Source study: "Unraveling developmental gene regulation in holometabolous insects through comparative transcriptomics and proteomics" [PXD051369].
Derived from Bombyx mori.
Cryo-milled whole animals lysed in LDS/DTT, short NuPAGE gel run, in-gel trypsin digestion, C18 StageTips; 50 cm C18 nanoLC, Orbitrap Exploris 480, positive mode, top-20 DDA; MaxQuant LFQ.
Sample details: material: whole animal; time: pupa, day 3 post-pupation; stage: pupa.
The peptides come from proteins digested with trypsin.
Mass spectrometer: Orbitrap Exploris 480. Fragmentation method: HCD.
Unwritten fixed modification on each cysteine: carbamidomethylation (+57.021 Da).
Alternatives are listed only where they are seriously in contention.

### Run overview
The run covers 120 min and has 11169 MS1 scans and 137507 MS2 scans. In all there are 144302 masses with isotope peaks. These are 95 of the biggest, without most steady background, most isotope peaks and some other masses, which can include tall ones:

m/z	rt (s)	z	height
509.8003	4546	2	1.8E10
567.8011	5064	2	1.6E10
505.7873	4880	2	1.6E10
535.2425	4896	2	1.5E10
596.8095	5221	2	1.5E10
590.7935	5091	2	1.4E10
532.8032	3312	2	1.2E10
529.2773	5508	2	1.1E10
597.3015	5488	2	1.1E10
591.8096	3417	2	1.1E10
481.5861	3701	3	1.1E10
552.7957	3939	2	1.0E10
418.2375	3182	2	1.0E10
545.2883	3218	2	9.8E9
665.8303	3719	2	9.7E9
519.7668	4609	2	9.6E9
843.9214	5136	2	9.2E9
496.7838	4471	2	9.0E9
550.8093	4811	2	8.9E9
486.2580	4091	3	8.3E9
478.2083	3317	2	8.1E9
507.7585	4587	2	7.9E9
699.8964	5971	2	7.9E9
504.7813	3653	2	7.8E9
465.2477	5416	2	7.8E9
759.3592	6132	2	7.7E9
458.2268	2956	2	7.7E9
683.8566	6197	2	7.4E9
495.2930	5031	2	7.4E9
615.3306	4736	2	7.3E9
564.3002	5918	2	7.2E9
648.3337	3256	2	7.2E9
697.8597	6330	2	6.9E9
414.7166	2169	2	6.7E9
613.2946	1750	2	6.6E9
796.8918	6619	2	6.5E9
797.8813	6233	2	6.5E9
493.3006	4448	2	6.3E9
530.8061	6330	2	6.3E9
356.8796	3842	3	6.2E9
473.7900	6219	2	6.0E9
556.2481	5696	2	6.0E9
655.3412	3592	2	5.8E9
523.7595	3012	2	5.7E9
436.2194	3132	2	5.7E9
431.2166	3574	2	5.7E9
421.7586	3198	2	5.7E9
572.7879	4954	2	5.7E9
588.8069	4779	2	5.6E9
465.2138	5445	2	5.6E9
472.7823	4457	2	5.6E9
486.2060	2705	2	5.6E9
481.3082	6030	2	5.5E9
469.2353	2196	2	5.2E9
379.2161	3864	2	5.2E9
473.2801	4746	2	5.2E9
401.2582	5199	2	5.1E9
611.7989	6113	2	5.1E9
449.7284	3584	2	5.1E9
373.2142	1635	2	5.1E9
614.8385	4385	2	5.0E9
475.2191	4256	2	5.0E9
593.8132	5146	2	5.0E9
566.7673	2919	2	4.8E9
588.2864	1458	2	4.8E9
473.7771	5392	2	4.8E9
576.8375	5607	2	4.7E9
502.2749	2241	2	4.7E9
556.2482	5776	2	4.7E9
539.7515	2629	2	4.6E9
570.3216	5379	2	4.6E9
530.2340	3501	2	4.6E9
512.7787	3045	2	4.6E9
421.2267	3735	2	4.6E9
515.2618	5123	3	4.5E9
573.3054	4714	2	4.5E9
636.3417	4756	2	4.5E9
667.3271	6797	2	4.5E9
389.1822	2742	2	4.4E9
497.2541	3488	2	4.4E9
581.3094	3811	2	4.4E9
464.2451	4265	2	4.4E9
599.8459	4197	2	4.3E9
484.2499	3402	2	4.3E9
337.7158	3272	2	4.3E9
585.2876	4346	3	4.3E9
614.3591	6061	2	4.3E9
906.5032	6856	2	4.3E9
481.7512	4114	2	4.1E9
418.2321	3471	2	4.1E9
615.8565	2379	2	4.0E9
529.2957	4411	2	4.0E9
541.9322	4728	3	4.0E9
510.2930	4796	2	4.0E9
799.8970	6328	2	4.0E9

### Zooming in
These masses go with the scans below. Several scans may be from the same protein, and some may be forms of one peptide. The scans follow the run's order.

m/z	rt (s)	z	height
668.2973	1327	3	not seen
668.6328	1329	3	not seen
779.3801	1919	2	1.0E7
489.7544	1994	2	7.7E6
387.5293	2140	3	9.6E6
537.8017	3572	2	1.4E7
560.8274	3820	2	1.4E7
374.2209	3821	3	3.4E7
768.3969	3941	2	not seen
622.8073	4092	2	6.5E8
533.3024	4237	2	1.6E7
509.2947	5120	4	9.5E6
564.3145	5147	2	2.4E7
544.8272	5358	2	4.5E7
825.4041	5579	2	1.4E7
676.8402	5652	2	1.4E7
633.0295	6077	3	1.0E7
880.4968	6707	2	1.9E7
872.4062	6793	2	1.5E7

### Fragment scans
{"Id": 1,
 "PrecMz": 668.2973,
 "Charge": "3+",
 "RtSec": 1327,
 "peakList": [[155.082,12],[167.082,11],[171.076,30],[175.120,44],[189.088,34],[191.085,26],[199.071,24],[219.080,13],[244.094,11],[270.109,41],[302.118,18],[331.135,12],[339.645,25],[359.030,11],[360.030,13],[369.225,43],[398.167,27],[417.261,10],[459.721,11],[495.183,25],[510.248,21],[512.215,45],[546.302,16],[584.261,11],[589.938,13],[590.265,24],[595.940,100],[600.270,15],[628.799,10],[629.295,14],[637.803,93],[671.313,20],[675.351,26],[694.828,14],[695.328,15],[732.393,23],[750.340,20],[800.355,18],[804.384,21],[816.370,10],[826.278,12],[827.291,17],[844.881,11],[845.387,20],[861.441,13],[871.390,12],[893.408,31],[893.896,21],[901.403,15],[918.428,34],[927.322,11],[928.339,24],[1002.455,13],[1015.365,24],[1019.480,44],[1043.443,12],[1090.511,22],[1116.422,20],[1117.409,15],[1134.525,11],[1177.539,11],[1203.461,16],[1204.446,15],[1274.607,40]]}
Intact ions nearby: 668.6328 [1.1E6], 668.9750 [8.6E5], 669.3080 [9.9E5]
Putative peptide: ESPGDQNPSATNEEENKR selected as M+1, very strong
Assigned peaks:
ion	m/z
PG internal	155.082
y1	175.120
a2	189.088
b2-H2O	199.071
DQ internal	244.094
PGD internal	270.109
PGDQ internal	398.167
y3	417.261
y7²⁺	459.721
y8²⁺	510.248
PGDQN internal	512.215
y4	546.302
y16³⁺	595.940
PSATNE internal	600.270
y11-H2O²⁺	628.799
y11-NH3²⁺	629.295
y11²⁺	637.803
y5	675.351
y12²⁺	694.828
y12²⁺ isotope	695.328
y13-NH3²⁺	750.340
y6	804.384
y14²⁺	816.370
y15²⁺	844.881
y15²⁺ isotope	845.387
y16²⁺	893.408
y7-NH3	901.403
y7	918.428
y8-NH3	1002.455
y8	1019.480
y9	1090.511
y10	1177.539
y11	1274.607

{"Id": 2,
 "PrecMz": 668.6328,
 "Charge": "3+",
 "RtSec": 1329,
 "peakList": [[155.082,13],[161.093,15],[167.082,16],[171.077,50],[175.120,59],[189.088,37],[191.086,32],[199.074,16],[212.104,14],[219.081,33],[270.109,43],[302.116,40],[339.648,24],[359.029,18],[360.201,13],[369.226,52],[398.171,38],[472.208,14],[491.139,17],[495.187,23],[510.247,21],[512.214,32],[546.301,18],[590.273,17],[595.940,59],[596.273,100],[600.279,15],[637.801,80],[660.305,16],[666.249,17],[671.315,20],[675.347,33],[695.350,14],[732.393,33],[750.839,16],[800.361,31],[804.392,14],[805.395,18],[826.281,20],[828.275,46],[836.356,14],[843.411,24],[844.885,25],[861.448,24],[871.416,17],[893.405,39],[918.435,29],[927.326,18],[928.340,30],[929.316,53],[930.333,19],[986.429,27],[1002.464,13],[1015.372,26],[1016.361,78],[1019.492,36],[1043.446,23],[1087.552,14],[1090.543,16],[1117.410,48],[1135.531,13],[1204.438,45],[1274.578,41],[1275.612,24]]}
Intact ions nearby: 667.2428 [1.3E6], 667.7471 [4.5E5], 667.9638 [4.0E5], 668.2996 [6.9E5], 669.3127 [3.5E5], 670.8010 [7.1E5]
Putative peptide: ESPGDQNPSATNEEENKR selected as M+2, very strong
Assigned peaks:
ion	m/z
y1	175.120
a2	189.088
b2-H2O	199.074
PGD internal	270.109
PGDQ internal	398.171
y8²⁺	510.247
PGDQN internal	512.214
y4	546.301
y16³⁺	595.940
y16³⁺ isotope	596.273
y11²⁺	637.801
y5	675.347
y6	804.392
y6 isotope	805.395
y15-NH3²⁺	836.356
y15²⁺	844.885
y16²⁺	893.405
y7	918.435
y8-NH3	1002.464
y8	1019.492

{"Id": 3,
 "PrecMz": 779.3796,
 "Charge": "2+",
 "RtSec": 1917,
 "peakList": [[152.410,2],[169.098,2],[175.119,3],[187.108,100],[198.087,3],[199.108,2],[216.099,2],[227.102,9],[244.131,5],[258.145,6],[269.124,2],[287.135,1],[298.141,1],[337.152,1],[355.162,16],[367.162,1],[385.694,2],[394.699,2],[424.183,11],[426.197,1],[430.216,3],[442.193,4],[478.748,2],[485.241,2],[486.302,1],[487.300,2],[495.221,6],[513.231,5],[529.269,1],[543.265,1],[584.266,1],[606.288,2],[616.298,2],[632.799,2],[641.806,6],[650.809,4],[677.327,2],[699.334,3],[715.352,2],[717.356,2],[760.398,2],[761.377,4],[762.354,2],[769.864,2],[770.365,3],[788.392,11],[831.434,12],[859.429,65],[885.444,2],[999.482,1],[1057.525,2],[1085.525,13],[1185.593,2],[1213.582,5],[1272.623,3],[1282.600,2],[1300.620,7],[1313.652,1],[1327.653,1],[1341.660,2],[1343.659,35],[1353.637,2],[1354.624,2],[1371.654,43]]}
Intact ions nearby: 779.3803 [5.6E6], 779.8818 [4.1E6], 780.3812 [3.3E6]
Putative peptide: SRPSTSTAAPEQSAPA, very strong
Assigned peaks:
ion	m/z
y2-H2O	169.098
y2	187.108
QS-H2O internal	198.087
PE-CO internal	199.108
QS internal	216.099
PE internal	227.102
TAA internal	244.131
y3	258.145
QSA-H2O internal	269.124
QSA internal	287.135
APE internal	298.141
PEQ-H2O internal	337.152
PEQ internal	355.162
b8-H2O²⁺	385.694
b8²⁺	394.699
APEQ internal	426.197
b9²⁺	430.216
PEQS internal	442.193
b10²⁺	478.748
PEQSA internal	513.231
b5	529.269
b11²⁺	543.265
y6-H2O	584.266
b6	616.298
b13-H2O²⁺	641.806
b13²⁺	650.809
b14-H2O²⁺	677.327
y7	699.334
b7	717.356
a8	760.398
y8	770.365
b8	788.392
a9	831.434
b9	859.429
a11	1057.525
b11	1085.525
a12	1185.593
b12	1213.582
a13	1272.623
b13-H2O	1282.600
b13	1300.620
a14	1343.659
b14-H2O	1353.637
b14-NH3	1354.624
b14	1371.654

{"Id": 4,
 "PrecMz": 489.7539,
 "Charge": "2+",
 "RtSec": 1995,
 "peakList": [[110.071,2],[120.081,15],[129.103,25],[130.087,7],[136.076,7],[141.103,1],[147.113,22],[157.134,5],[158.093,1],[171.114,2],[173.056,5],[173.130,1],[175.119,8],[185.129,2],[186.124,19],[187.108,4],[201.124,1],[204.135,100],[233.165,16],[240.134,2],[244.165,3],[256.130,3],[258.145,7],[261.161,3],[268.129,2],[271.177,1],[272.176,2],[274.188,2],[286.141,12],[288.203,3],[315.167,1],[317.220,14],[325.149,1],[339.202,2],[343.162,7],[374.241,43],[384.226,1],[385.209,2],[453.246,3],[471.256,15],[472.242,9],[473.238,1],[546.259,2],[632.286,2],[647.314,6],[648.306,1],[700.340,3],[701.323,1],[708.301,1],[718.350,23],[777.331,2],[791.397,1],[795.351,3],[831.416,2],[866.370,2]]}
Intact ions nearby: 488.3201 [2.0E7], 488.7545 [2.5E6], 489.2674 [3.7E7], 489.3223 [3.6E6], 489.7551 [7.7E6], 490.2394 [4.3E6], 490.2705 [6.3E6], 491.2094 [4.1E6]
Putative peptide: FIATQNER, very strong
Assigned peaks:
ion	m/z
F immonium	120.081
y1-NH3	158.093
y1	175.119
a2	233.165
b2	261.161
y4	546.259
y5	647.314
y6-H2O	700.340
y6-NH3	701.323
y6	718.350

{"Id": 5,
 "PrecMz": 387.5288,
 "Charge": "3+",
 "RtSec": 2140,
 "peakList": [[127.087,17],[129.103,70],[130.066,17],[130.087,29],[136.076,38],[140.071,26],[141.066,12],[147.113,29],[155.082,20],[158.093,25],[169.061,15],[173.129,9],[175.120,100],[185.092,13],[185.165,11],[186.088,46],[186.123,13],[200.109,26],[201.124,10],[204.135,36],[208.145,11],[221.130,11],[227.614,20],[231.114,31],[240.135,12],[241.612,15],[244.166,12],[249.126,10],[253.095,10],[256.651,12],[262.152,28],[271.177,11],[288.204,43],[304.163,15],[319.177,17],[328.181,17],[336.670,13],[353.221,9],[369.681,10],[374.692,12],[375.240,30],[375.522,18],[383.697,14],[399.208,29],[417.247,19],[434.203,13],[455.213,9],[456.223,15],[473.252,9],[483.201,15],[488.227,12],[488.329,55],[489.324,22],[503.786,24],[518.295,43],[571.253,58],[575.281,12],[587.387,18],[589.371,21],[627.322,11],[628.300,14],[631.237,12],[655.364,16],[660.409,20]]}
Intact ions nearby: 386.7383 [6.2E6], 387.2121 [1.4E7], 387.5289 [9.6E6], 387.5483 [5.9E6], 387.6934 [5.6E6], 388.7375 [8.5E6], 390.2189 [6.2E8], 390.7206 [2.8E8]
Putative peptide: QTFEHTIER, very strong
Assigned peaks:
ion	m/z
y1-NH3	158.093
y1	175.120
y2	304.163
y5-H2O²⁺	319.177
y5²⁺	328.181
y6-H2O²⁺	383.697
y3	417.247
y4	518.295

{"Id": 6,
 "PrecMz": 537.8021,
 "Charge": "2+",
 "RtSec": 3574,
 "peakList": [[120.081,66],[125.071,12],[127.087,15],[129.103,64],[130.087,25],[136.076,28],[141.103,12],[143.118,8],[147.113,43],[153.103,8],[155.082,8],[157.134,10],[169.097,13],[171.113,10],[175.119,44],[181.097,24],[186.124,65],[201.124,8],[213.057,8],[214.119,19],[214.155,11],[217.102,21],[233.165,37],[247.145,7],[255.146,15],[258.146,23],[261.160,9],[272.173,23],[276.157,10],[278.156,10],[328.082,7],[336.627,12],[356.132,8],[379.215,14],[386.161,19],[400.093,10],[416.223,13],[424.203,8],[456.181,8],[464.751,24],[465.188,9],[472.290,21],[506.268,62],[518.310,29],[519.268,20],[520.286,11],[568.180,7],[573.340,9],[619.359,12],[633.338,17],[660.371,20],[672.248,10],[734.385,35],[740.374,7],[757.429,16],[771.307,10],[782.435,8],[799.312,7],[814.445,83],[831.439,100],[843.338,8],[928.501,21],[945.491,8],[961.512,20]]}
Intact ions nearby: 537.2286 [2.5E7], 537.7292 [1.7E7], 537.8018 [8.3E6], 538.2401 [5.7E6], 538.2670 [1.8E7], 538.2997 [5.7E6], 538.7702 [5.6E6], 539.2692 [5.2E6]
Putative peptide: IFGPSTPTVR, very strong
Assigned peaks:
ion	m/z
F immonium	120.081
y1	175.119
a2	233.165
b2	261.160
y7²⁺	379.215
y4	472.290
y5	573.340
y6	660.371
y7	757.429
y8	814.445
y9	961.512

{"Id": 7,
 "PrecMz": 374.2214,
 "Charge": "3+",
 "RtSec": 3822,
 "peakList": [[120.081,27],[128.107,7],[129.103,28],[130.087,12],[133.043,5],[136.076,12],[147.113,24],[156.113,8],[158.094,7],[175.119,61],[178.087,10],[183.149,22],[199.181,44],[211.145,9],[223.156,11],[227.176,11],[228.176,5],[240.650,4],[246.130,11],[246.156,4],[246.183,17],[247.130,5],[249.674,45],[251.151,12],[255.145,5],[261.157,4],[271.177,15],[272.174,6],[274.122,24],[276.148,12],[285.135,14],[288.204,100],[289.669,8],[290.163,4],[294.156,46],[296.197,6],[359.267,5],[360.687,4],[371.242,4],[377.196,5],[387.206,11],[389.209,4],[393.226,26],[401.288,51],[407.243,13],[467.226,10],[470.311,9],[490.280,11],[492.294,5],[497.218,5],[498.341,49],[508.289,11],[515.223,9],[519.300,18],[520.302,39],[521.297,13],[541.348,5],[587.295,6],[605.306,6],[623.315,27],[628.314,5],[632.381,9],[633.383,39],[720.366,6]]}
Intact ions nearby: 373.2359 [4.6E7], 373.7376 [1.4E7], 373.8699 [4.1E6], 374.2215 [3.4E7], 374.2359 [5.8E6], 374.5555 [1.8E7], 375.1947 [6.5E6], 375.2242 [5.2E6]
Putative peptide: GVHITDPILR, very strong
Assigned peaks:
ion	m/z
a2	129.103
y1-NH3	158.094
y1	175.119
PI-CO internal	183.149
IL-CO internal	199.181
PI internal	211.145
HI-CO internal	223.156
IL internal	227.176
y4²⁺	249.674
HI internal	251.151
y2-NH3	271.177
b3-H2O	276.148
y2	288.204
b3	294.156
b7²⁺	360.687
y3	401.288
b4	407.243
HITD internal	467.226
b5-H2O	490.280
y4	498.341
b5	508.289
b6-H2O	605.306
b6	623.315
b7	720.366

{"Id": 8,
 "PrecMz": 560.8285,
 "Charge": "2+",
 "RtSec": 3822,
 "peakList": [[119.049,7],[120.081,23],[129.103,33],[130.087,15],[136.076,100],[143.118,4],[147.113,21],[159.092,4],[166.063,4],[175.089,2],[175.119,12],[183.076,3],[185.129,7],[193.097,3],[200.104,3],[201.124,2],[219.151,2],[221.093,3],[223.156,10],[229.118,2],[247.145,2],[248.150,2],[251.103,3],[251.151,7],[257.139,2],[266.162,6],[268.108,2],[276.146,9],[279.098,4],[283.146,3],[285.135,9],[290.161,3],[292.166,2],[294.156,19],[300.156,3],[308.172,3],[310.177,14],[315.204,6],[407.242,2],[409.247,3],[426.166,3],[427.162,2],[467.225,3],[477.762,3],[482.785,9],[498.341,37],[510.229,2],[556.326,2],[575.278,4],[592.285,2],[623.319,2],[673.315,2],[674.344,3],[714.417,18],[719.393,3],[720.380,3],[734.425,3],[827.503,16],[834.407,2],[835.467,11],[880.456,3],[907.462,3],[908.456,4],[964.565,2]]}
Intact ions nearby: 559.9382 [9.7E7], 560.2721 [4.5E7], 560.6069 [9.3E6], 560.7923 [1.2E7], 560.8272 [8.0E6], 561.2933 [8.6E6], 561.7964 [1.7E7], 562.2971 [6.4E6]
Same neutral mass as scan 7, in a different charge state and at about the same time. Recurring here: scan 7's b3, b4, b6, b7, y1 and y4.
Putative peptide: GVHITDPILR, very strong
Assigned peaks:
ion	m/z
a2	129.103
y1	175.119
a3	266.162
b3-H2O	276.146
b3	294.156
b4	407.242
HITD internal	467.225
y8²⁺	482.785
y4	498.341
b6	623.319
y6	714.417
b7	720.380
y7	827.503
y8	964.565

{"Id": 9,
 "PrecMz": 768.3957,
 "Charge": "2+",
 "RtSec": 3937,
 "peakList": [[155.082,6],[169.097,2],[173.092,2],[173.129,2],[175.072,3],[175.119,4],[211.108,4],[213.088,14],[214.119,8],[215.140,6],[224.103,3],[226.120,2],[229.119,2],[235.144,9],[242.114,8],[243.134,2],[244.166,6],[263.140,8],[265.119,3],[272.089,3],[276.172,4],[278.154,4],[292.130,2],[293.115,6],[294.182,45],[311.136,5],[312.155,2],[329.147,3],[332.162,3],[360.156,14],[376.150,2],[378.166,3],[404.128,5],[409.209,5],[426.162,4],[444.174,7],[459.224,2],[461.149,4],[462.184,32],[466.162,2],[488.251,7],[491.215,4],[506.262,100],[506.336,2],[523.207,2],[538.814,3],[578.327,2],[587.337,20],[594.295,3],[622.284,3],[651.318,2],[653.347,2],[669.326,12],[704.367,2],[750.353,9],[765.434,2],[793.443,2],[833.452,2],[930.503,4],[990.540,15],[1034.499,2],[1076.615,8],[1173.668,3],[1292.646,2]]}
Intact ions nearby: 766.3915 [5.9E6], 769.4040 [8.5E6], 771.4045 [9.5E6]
Putative peptide: not identified

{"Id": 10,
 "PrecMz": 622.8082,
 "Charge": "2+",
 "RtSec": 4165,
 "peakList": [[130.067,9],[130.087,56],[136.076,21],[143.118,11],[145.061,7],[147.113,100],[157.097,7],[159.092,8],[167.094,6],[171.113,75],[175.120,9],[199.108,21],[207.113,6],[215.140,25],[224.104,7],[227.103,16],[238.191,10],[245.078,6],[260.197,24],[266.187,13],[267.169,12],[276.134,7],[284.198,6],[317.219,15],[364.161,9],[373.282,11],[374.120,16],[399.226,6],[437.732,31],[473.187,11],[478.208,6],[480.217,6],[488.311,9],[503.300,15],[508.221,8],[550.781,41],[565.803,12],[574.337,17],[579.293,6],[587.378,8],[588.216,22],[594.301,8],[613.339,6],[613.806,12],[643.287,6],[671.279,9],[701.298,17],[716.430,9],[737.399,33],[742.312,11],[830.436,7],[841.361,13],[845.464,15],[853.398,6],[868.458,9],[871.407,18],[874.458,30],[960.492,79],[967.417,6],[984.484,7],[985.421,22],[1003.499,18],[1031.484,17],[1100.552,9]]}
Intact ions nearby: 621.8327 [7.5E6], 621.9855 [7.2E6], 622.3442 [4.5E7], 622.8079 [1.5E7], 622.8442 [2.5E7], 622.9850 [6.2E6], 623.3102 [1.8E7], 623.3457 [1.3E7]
Putative peptide: no peptide assigned

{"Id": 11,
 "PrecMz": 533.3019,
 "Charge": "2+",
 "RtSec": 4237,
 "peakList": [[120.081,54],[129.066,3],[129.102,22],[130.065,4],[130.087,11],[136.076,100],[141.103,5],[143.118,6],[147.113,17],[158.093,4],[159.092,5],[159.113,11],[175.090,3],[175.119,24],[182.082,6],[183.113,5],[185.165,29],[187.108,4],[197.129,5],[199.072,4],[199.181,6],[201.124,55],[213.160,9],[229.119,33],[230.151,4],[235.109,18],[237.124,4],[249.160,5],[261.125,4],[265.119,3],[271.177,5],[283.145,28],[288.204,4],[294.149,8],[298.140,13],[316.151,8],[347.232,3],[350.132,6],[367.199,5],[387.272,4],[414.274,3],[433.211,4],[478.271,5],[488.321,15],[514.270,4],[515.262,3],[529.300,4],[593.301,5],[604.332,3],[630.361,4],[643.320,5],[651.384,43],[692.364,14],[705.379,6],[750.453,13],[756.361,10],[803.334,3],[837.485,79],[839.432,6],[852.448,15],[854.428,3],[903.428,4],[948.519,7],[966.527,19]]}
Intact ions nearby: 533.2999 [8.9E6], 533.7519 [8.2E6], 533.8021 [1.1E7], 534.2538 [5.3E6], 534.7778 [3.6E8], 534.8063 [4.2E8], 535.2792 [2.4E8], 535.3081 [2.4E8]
Putative peptide: VESVYTVLR, very strong
Assigned peaks:
ion	m/z
Y immonium	136.076
y1-NH3	158.093
SV-CO internal	159.113
y1	175.119
VL-CO internal	185.165
SV internal	187.108
a2	201.124
VL internal	213.160
b2	229.119
YT-CO internal	237.124
YT internal	265.119
y2-NH3	271.177
y2	288.204
b3-H2O	298.140
b3	316.151
y3	387.272
y4	488.321
y5	651.384
y6	750.453
y7	837.485
y8-H2O	948.519
y8	966.527
Another precursor seems to contribute: YFYDALM[+15.9949]K/2 at m/z 533.75, with y1 147.113, y2 294.149, y4 478.271, y5 593.301, y6 756.361, y7 903.428

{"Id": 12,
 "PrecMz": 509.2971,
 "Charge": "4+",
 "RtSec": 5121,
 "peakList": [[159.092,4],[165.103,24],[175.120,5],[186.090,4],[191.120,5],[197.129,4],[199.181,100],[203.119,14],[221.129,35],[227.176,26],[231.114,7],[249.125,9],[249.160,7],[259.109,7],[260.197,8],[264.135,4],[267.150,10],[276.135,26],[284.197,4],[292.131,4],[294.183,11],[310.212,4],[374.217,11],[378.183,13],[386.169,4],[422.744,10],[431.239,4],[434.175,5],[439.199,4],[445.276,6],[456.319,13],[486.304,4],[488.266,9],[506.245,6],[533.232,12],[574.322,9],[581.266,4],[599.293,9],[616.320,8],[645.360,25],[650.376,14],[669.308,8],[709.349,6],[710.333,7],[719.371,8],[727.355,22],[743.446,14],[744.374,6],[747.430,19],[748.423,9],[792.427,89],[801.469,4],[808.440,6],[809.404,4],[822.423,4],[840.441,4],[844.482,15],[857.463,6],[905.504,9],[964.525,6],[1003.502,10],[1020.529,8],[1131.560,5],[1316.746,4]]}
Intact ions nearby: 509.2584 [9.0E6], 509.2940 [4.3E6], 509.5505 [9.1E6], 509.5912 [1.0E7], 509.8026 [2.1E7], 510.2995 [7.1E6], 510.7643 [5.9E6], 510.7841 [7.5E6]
Putative peptide: ILGVPTHPVLYPPPLHQR, strong
Assigned peaks:
ion	m/z
y1	175.120
a2	199.181
b2	227.176
b3	284.197
PVL internal	310.212
y6²⁺	374.217
y7²⁺	422.744
y5	650.376
y6	747.430
y7	844.482
y11	1316.746
Another precursor seems to contribute: LIFAENAIK/2 at m/z 509.80, with y2 260.197, y4 445.276, b5 574.322, y6 645.360, y7 792.427

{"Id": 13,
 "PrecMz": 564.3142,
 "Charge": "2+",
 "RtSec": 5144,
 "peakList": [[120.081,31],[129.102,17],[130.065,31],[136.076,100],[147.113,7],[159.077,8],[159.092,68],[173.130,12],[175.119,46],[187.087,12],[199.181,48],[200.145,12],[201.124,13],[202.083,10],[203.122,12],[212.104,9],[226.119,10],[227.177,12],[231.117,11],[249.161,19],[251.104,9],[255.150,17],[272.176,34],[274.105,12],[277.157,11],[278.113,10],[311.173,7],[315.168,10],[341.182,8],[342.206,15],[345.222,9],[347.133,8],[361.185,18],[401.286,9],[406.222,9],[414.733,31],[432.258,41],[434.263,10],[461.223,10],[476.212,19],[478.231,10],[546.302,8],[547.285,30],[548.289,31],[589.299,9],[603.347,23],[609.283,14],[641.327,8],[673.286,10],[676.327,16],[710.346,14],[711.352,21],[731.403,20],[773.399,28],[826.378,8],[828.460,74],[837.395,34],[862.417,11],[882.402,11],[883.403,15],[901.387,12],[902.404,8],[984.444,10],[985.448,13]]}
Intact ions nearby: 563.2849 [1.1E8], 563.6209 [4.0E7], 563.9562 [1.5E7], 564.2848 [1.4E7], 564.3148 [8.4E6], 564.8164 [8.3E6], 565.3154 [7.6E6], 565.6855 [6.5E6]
Putative peptide: WLPQSDLLR, very strong
Assigned peaks:
ion	m/z
W immonium	159.092
y1	175.119
a2	272.176
DLL internal	342.206
y3	401.286
y7-NH3²⁺	406.222
y7²⁺	414.733
y5	603.347
y6	731.403
y7	828.460
Another precursor seems to contribute: LYNSILTGDYDSAVR/3 at m/z 562.95, with b2 277.157, y3 345.222, y4 432.258, b4 478.231, y5 547.285, y6 710.346, y8 882.402

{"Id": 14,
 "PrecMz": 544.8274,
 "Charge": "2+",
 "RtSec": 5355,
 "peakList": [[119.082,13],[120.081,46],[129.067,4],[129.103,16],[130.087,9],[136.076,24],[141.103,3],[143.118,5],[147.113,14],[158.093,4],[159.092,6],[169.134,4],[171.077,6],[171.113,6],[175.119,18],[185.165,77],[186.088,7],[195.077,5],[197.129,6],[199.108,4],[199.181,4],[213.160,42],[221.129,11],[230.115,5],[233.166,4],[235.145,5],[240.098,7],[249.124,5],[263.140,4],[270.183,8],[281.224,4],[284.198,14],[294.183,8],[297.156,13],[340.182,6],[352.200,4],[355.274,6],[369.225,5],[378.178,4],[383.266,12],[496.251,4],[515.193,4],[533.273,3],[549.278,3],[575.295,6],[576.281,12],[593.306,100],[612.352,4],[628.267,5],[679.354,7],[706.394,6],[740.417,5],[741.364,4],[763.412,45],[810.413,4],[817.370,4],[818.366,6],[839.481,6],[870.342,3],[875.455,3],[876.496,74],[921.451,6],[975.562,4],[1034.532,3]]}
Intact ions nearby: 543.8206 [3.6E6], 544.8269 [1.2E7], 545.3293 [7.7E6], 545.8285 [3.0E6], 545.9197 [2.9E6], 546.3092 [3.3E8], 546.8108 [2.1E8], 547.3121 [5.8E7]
Putative peptide: LVLGIPTYGR, very strong
Assigned peaks:
ion	m/z
Y immonium	136.076
LG-CO internal	143.118
y1-NH3	158.093
LG internal	171.113
y1	175.119
a2	185.165
PT internal	199.108
b2	213.160
VLG internal	270.183
LGI internal	284.198
y5²⁺	297.156
a4	355.274
y3-NH3	378.178
b4	383.266
y4	496.251
y5-H2O	575.295
y5-NH3	576.281
y5	593.306
y6	706.394
y7	763.412
y8	876.496
y9	975.562

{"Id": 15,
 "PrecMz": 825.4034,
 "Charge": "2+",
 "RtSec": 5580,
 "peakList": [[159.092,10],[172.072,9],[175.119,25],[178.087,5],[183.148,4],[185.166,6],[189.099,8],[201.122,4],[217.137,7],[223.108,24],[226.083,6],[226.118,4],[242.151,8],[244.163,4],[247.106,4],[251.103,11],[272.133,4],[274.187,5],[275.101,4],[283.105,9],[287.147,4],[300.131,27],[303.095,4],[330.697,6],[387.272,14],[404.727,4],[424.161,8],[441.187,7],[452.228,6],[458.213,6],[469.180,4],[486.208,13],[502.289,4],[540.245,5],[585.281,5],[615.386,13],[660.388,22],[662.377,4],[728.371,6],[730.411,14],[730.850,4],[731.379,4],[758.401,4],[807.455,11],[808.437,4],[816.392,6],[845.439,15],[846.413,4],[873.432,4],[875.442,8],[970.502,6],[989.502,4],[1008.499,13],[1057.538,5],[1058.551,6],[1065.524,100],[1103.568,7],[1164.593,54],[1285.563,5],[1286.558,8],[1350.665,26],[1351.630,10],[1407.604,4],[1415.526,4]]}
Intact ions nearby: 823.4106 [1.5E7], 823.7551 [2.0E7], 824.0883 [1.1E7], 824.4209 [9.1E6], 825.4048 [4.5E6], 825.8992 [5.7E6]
Putative peptide: GNQWVGYDDIDIVR, very strong
Assigned peaks:
ion	m/z
W immonium	159.092
b2	172.072
y1	175.119
a3	272.133
y2	274.187
b3-NH3	283.105
b3	300.131
y3	387.272
a4	458.213
b4-NH3	469.180
b4	486.208
b5	585.281
y5	615.386
y6	730.411
parent-H2O²⁺	816.392
y7	845.439
y8	1008.499
y9	1065.524
y10	1164.593
y11	1350.665

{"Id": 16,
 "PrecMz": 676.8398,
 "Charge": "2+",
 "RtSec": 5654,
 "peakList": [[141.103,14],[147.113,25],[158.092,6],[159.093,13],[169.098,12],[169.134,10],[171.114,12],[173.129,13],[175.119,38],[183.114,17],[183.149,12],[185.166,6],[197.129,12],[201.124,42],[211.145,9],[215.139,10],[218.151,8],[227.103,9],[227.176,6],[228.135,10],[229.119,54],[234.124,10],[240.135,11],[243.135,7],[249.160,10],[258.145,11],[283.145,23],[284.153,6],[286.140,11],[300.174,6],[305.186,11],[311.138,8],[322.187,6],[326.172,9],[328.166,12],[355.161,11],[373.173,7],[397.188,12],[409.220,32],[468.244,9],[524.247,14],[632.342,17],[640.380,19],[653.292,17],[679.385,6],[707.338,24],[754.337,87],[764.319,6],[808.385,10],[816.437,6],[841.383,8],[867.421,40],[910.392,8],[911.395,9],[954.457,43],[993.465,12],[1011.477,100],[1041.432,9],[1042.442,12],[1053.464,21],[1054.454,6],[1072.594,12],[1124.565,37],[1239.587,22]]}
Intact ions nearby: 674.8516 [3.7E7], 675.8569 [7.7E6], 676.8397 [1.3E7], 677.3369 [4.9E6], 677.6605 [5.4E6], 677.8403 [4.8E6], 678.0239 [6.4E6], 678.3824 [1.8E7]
Putative peptide: LDLGSITEDSFR, very strong
Assigned peaks:
ion	m/z
y1-NH3	158.092
LG internal	171.114
y1	175.119
IT-H2O internal	197.129
a2	201.124
IT internal	215.139
b2	229.119
LGS-H2O internal	240.135
LGS internal	258.145
DLG internal	286.140
y2	322.187
DLGS internal	373.173
y3	409.220
b5-H2O	468.244
y4	524.247
y5	653.292
y6	754.337
y7	867.421
y8	954.457
y9-H2O	993.465
y9	1011.477
y10	1124.565
y11	1239.587

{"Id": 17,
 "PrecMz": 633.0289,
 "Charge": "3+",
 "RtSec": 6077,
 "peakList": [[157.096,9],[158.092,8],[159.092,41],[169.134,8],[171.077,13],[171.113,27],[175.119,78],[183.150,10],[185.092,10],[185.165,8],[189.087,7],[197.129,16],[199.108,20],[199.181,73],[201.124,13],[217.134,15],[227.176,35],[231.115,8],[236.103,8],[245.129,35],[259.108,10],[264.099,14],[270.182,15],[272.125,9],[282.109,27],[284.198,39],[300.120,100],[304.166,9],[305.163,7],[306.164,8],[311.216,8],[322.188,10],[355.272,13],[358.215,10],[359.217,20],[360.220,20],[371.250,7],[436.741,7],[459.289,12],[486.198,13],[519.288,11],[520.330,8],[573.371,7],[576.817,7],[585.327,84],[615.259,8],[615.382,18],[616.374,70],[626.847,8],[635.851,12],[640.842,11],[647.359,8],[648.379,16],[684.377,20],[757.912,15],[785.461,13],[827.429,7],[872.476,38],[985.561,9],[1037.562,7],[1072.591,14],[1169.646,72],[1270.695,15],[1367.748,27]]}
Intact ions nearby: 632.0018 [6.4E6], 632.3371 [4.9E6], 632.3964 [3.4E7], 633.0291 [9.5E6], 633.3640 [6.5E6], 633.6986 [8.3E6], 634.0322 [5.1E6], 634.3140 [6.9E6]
Putative peptide: ILGVFPTPSISHQVVFR, very strong
Assigned peaks:
ion	m/z
GV internal	157.096
y1-NH3	158.092
LG internal	171.113
y1	175.119
PS internal	185.092
PT internal	199.108
a2	199.181
SI internal	201.124
FP-CO internal	217.134
b2	227.176
FP internal	245.129
LGV internal	270.182
b3	284.198
GVF internal	304.166
y2-NH3	305.163
y2	322.188
y7²⁺	436.741
y4	520.330
y10-NH3²⁺	576.817
y10²⁺	585.327
y11-H2O²⁺	626.847
y11²⁺	635.851
y5	648.379
y12²⁺	684.377
y13²⁺	757.912
y7	872.476
y8	985.561
y9	1072.591
y10	1169.646
y11	1270.695
y12	1367.748

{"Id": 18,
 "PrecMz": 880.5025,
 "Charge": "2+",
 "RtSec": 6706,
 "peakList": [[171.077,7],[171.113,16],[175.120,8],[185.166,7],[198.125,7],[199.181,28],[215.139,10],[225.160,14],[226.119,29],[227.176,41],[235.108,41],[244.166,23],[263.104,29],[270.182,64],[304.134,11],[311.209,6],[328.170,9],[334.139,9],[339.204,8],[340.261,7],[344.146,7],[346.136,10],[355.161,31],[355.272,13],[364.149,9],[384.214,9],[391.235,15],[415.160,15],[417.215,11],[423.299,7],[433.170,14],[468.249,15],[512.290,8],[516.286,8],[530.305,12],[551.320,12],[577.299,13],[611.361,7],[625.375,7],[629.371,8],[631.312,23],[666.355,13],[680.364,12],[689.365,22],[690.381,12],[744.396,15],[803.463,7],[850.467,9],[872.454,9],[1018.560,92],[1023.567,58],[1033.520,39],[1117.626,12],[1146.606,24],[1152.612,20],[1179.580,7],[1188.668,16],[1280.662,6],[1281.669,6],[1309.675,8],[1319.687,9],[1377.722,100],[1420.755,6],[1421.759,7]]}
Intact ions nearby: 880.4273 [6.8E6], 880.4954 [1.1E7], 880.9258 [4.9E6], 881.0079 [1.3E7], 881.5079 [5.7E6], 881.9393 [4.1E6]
Putative peptide: LLLTMAVPAGIEYIQK, very strong
Assigned peaks:
ion	m/z
a2	199.181
PAG internal	226.119
b2	227.176
TMA internal	304.134
AVPA internal	339.204
b3	340.261
LTMA internal	417.215
b4-H2O	423.299
PAGIE internal	468.249
y4	551.320
b6-H2O	625.375
PAGIEY internal	631.312
y5	680.364
y7	850.467
y9	1018.560
y10	1117.626
y11	1188.668
y13	1420.755
y13 isotope	1421.759

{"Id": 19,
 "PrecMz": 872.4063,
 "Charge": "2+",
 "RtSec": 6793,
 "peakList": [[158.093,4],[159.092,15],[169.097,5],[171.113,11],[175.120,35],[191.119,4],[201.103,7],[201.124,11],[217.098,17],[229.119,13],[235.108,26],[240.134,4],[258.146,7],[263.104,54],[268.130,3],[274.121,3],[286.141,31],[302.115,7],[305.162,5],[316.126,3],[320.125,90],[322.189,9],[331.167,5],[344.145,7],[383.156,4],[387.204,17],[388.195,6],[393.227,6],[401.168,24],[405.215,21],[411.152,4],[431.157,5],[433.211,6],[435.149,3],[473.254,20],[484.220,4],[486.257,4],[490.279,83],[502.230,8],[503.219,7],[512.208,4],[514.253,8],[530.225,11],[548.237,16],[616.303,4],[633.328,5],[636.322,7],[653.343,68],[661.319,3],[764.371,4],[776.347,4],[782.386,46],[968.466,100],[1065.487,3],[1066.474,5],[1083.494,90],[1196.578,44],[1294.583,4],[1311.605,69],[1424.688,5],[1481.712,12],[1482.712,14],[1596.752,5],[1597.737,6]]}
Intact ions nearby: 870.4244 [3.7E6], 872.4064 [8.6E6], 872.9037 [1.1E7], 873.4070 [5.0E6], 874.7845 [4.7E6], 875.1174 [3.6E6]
Putative peptide: FDGLDLDWEYPAFR, very strong
Assigned peaks:
ion	m/z
y1-NH3	158.093
W immonium	159.092
PA internal	169.097
GL internal	171.113
y1	175.120
LD-CO internal	201.124
LD internal	229.119
a2	235.108
b2	263.104
DGL internal	286.141
b3-H2O	302.115
y2-NH3	305.162
b3	320.125
y2	322.189
DLD internal	344.145
y3	393.227
DGLD internal	401.168
a4	405.215
DWE internal	431.157
b4	433.211
y4-NH3	473.254
y4	490.279
b5-H2O	530.225
b5	548.237
a6	633.328
y5-NH3	636.322
y5	653.343
b6	661.319
y6-H2O	764.371
b7	776.347
y6	782.386
y7	968.466
y8-H2O	1065.487
y8-NH3	1066.474
y8	1083.494
y9	1196.578
y10-NH3	1294.583
y10	1311.605
y11	1424.688
y12	1481.712
y12 isotope	1482.712
y13	1596.752

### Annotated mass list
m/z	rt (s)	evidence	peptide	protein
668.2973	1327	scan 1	ESPGDQNPSATNEEENKR selected as M+1	Mucin-5AC (A0A8R2LWK7)
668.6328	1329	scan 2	ESPGDQNPSATNEEENKR selected as M+2	Mucin-5AC (A0A8R2LWK7)
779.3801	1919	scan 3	SRPSTSTAAPEQSAPA	Uncharacterized protein (A0A8R2GC16)
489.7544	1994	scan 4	FIATQNER	Ras modification protein ERF4 (A0A8R2AMA7)
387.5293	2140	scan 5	QTFEHTIER	Ras modification protein ERF4 (A0A8R2AMA7)
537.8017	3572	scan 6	IFGPSTPTVR	UDP-glucuronosyltransferase (F1DG68)
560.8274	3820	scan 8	GVHITDPILR	Ras modification protein ERF4 (A0A8R2AMA7)
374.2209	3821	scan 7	GVHITDPILR	Ras modification protein ERF4 (A0A8R2AMA7)
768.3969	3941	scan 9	unknown	-
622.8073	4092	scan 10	unknown	-
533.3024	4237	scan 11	VESVYTVLR	protein-serine/threonine phosphatase (A0A8R2AJA5)
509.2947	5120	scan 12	ILGVPTHPVLYPPPLHQR	UDP-glucuronosyltransferase (F1DG68)
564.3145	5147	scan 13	WLPQSDLLR	UDP-glucuronosyltransferase (F1DG68)
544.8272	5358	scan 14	LVLGIPTYGR	Mucin-5AC (A0A8R2LWK7)
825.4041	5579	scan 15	GNQWVGYDDIDIVR	Mucin-5AC (A0A8R2LWK7)
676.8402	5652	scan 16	LDLGSITEDSFR	UDP-glucuronosyltransferase (F1DG68)
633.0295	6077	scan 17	ILGVFPTPSISHQVVFR	UDP-glucuronosyltransferase (F1DG68)
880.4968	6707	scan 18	LLLTMAVPAGIEYIQK	Mucin-5AC (A0A8R2LWK7)
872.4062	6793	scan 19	FDGLDLDWEYPAFR	Mucin-5AC (A0A8R2LWK7)

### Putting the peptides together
- Scans 1, 2, 14, 15, 18 and 19: 5 peptides of Mucin-5AC (A0A8R2LWK7). These scans cover residues 152-165, 199-214, 283-292, 377-390 and 1200-1217 of its 1768 residues.
- Scans 4, 5, 7 and 8: 3 peptides of Ras modification protein ERF4 (101742638, A0A8R2AMA7). These scans cover residues 55-63, 110-117 and 123-132 of its 160 residues.
- Scans 6, 12, 13, 16 and 17: 5 peptides of UDP-glucuronosyltransferase (UGT013830, F1DG68). These scans cover residues 23-39, 172-189, 226-235, 345-353 and 404-415 of its 521 residues.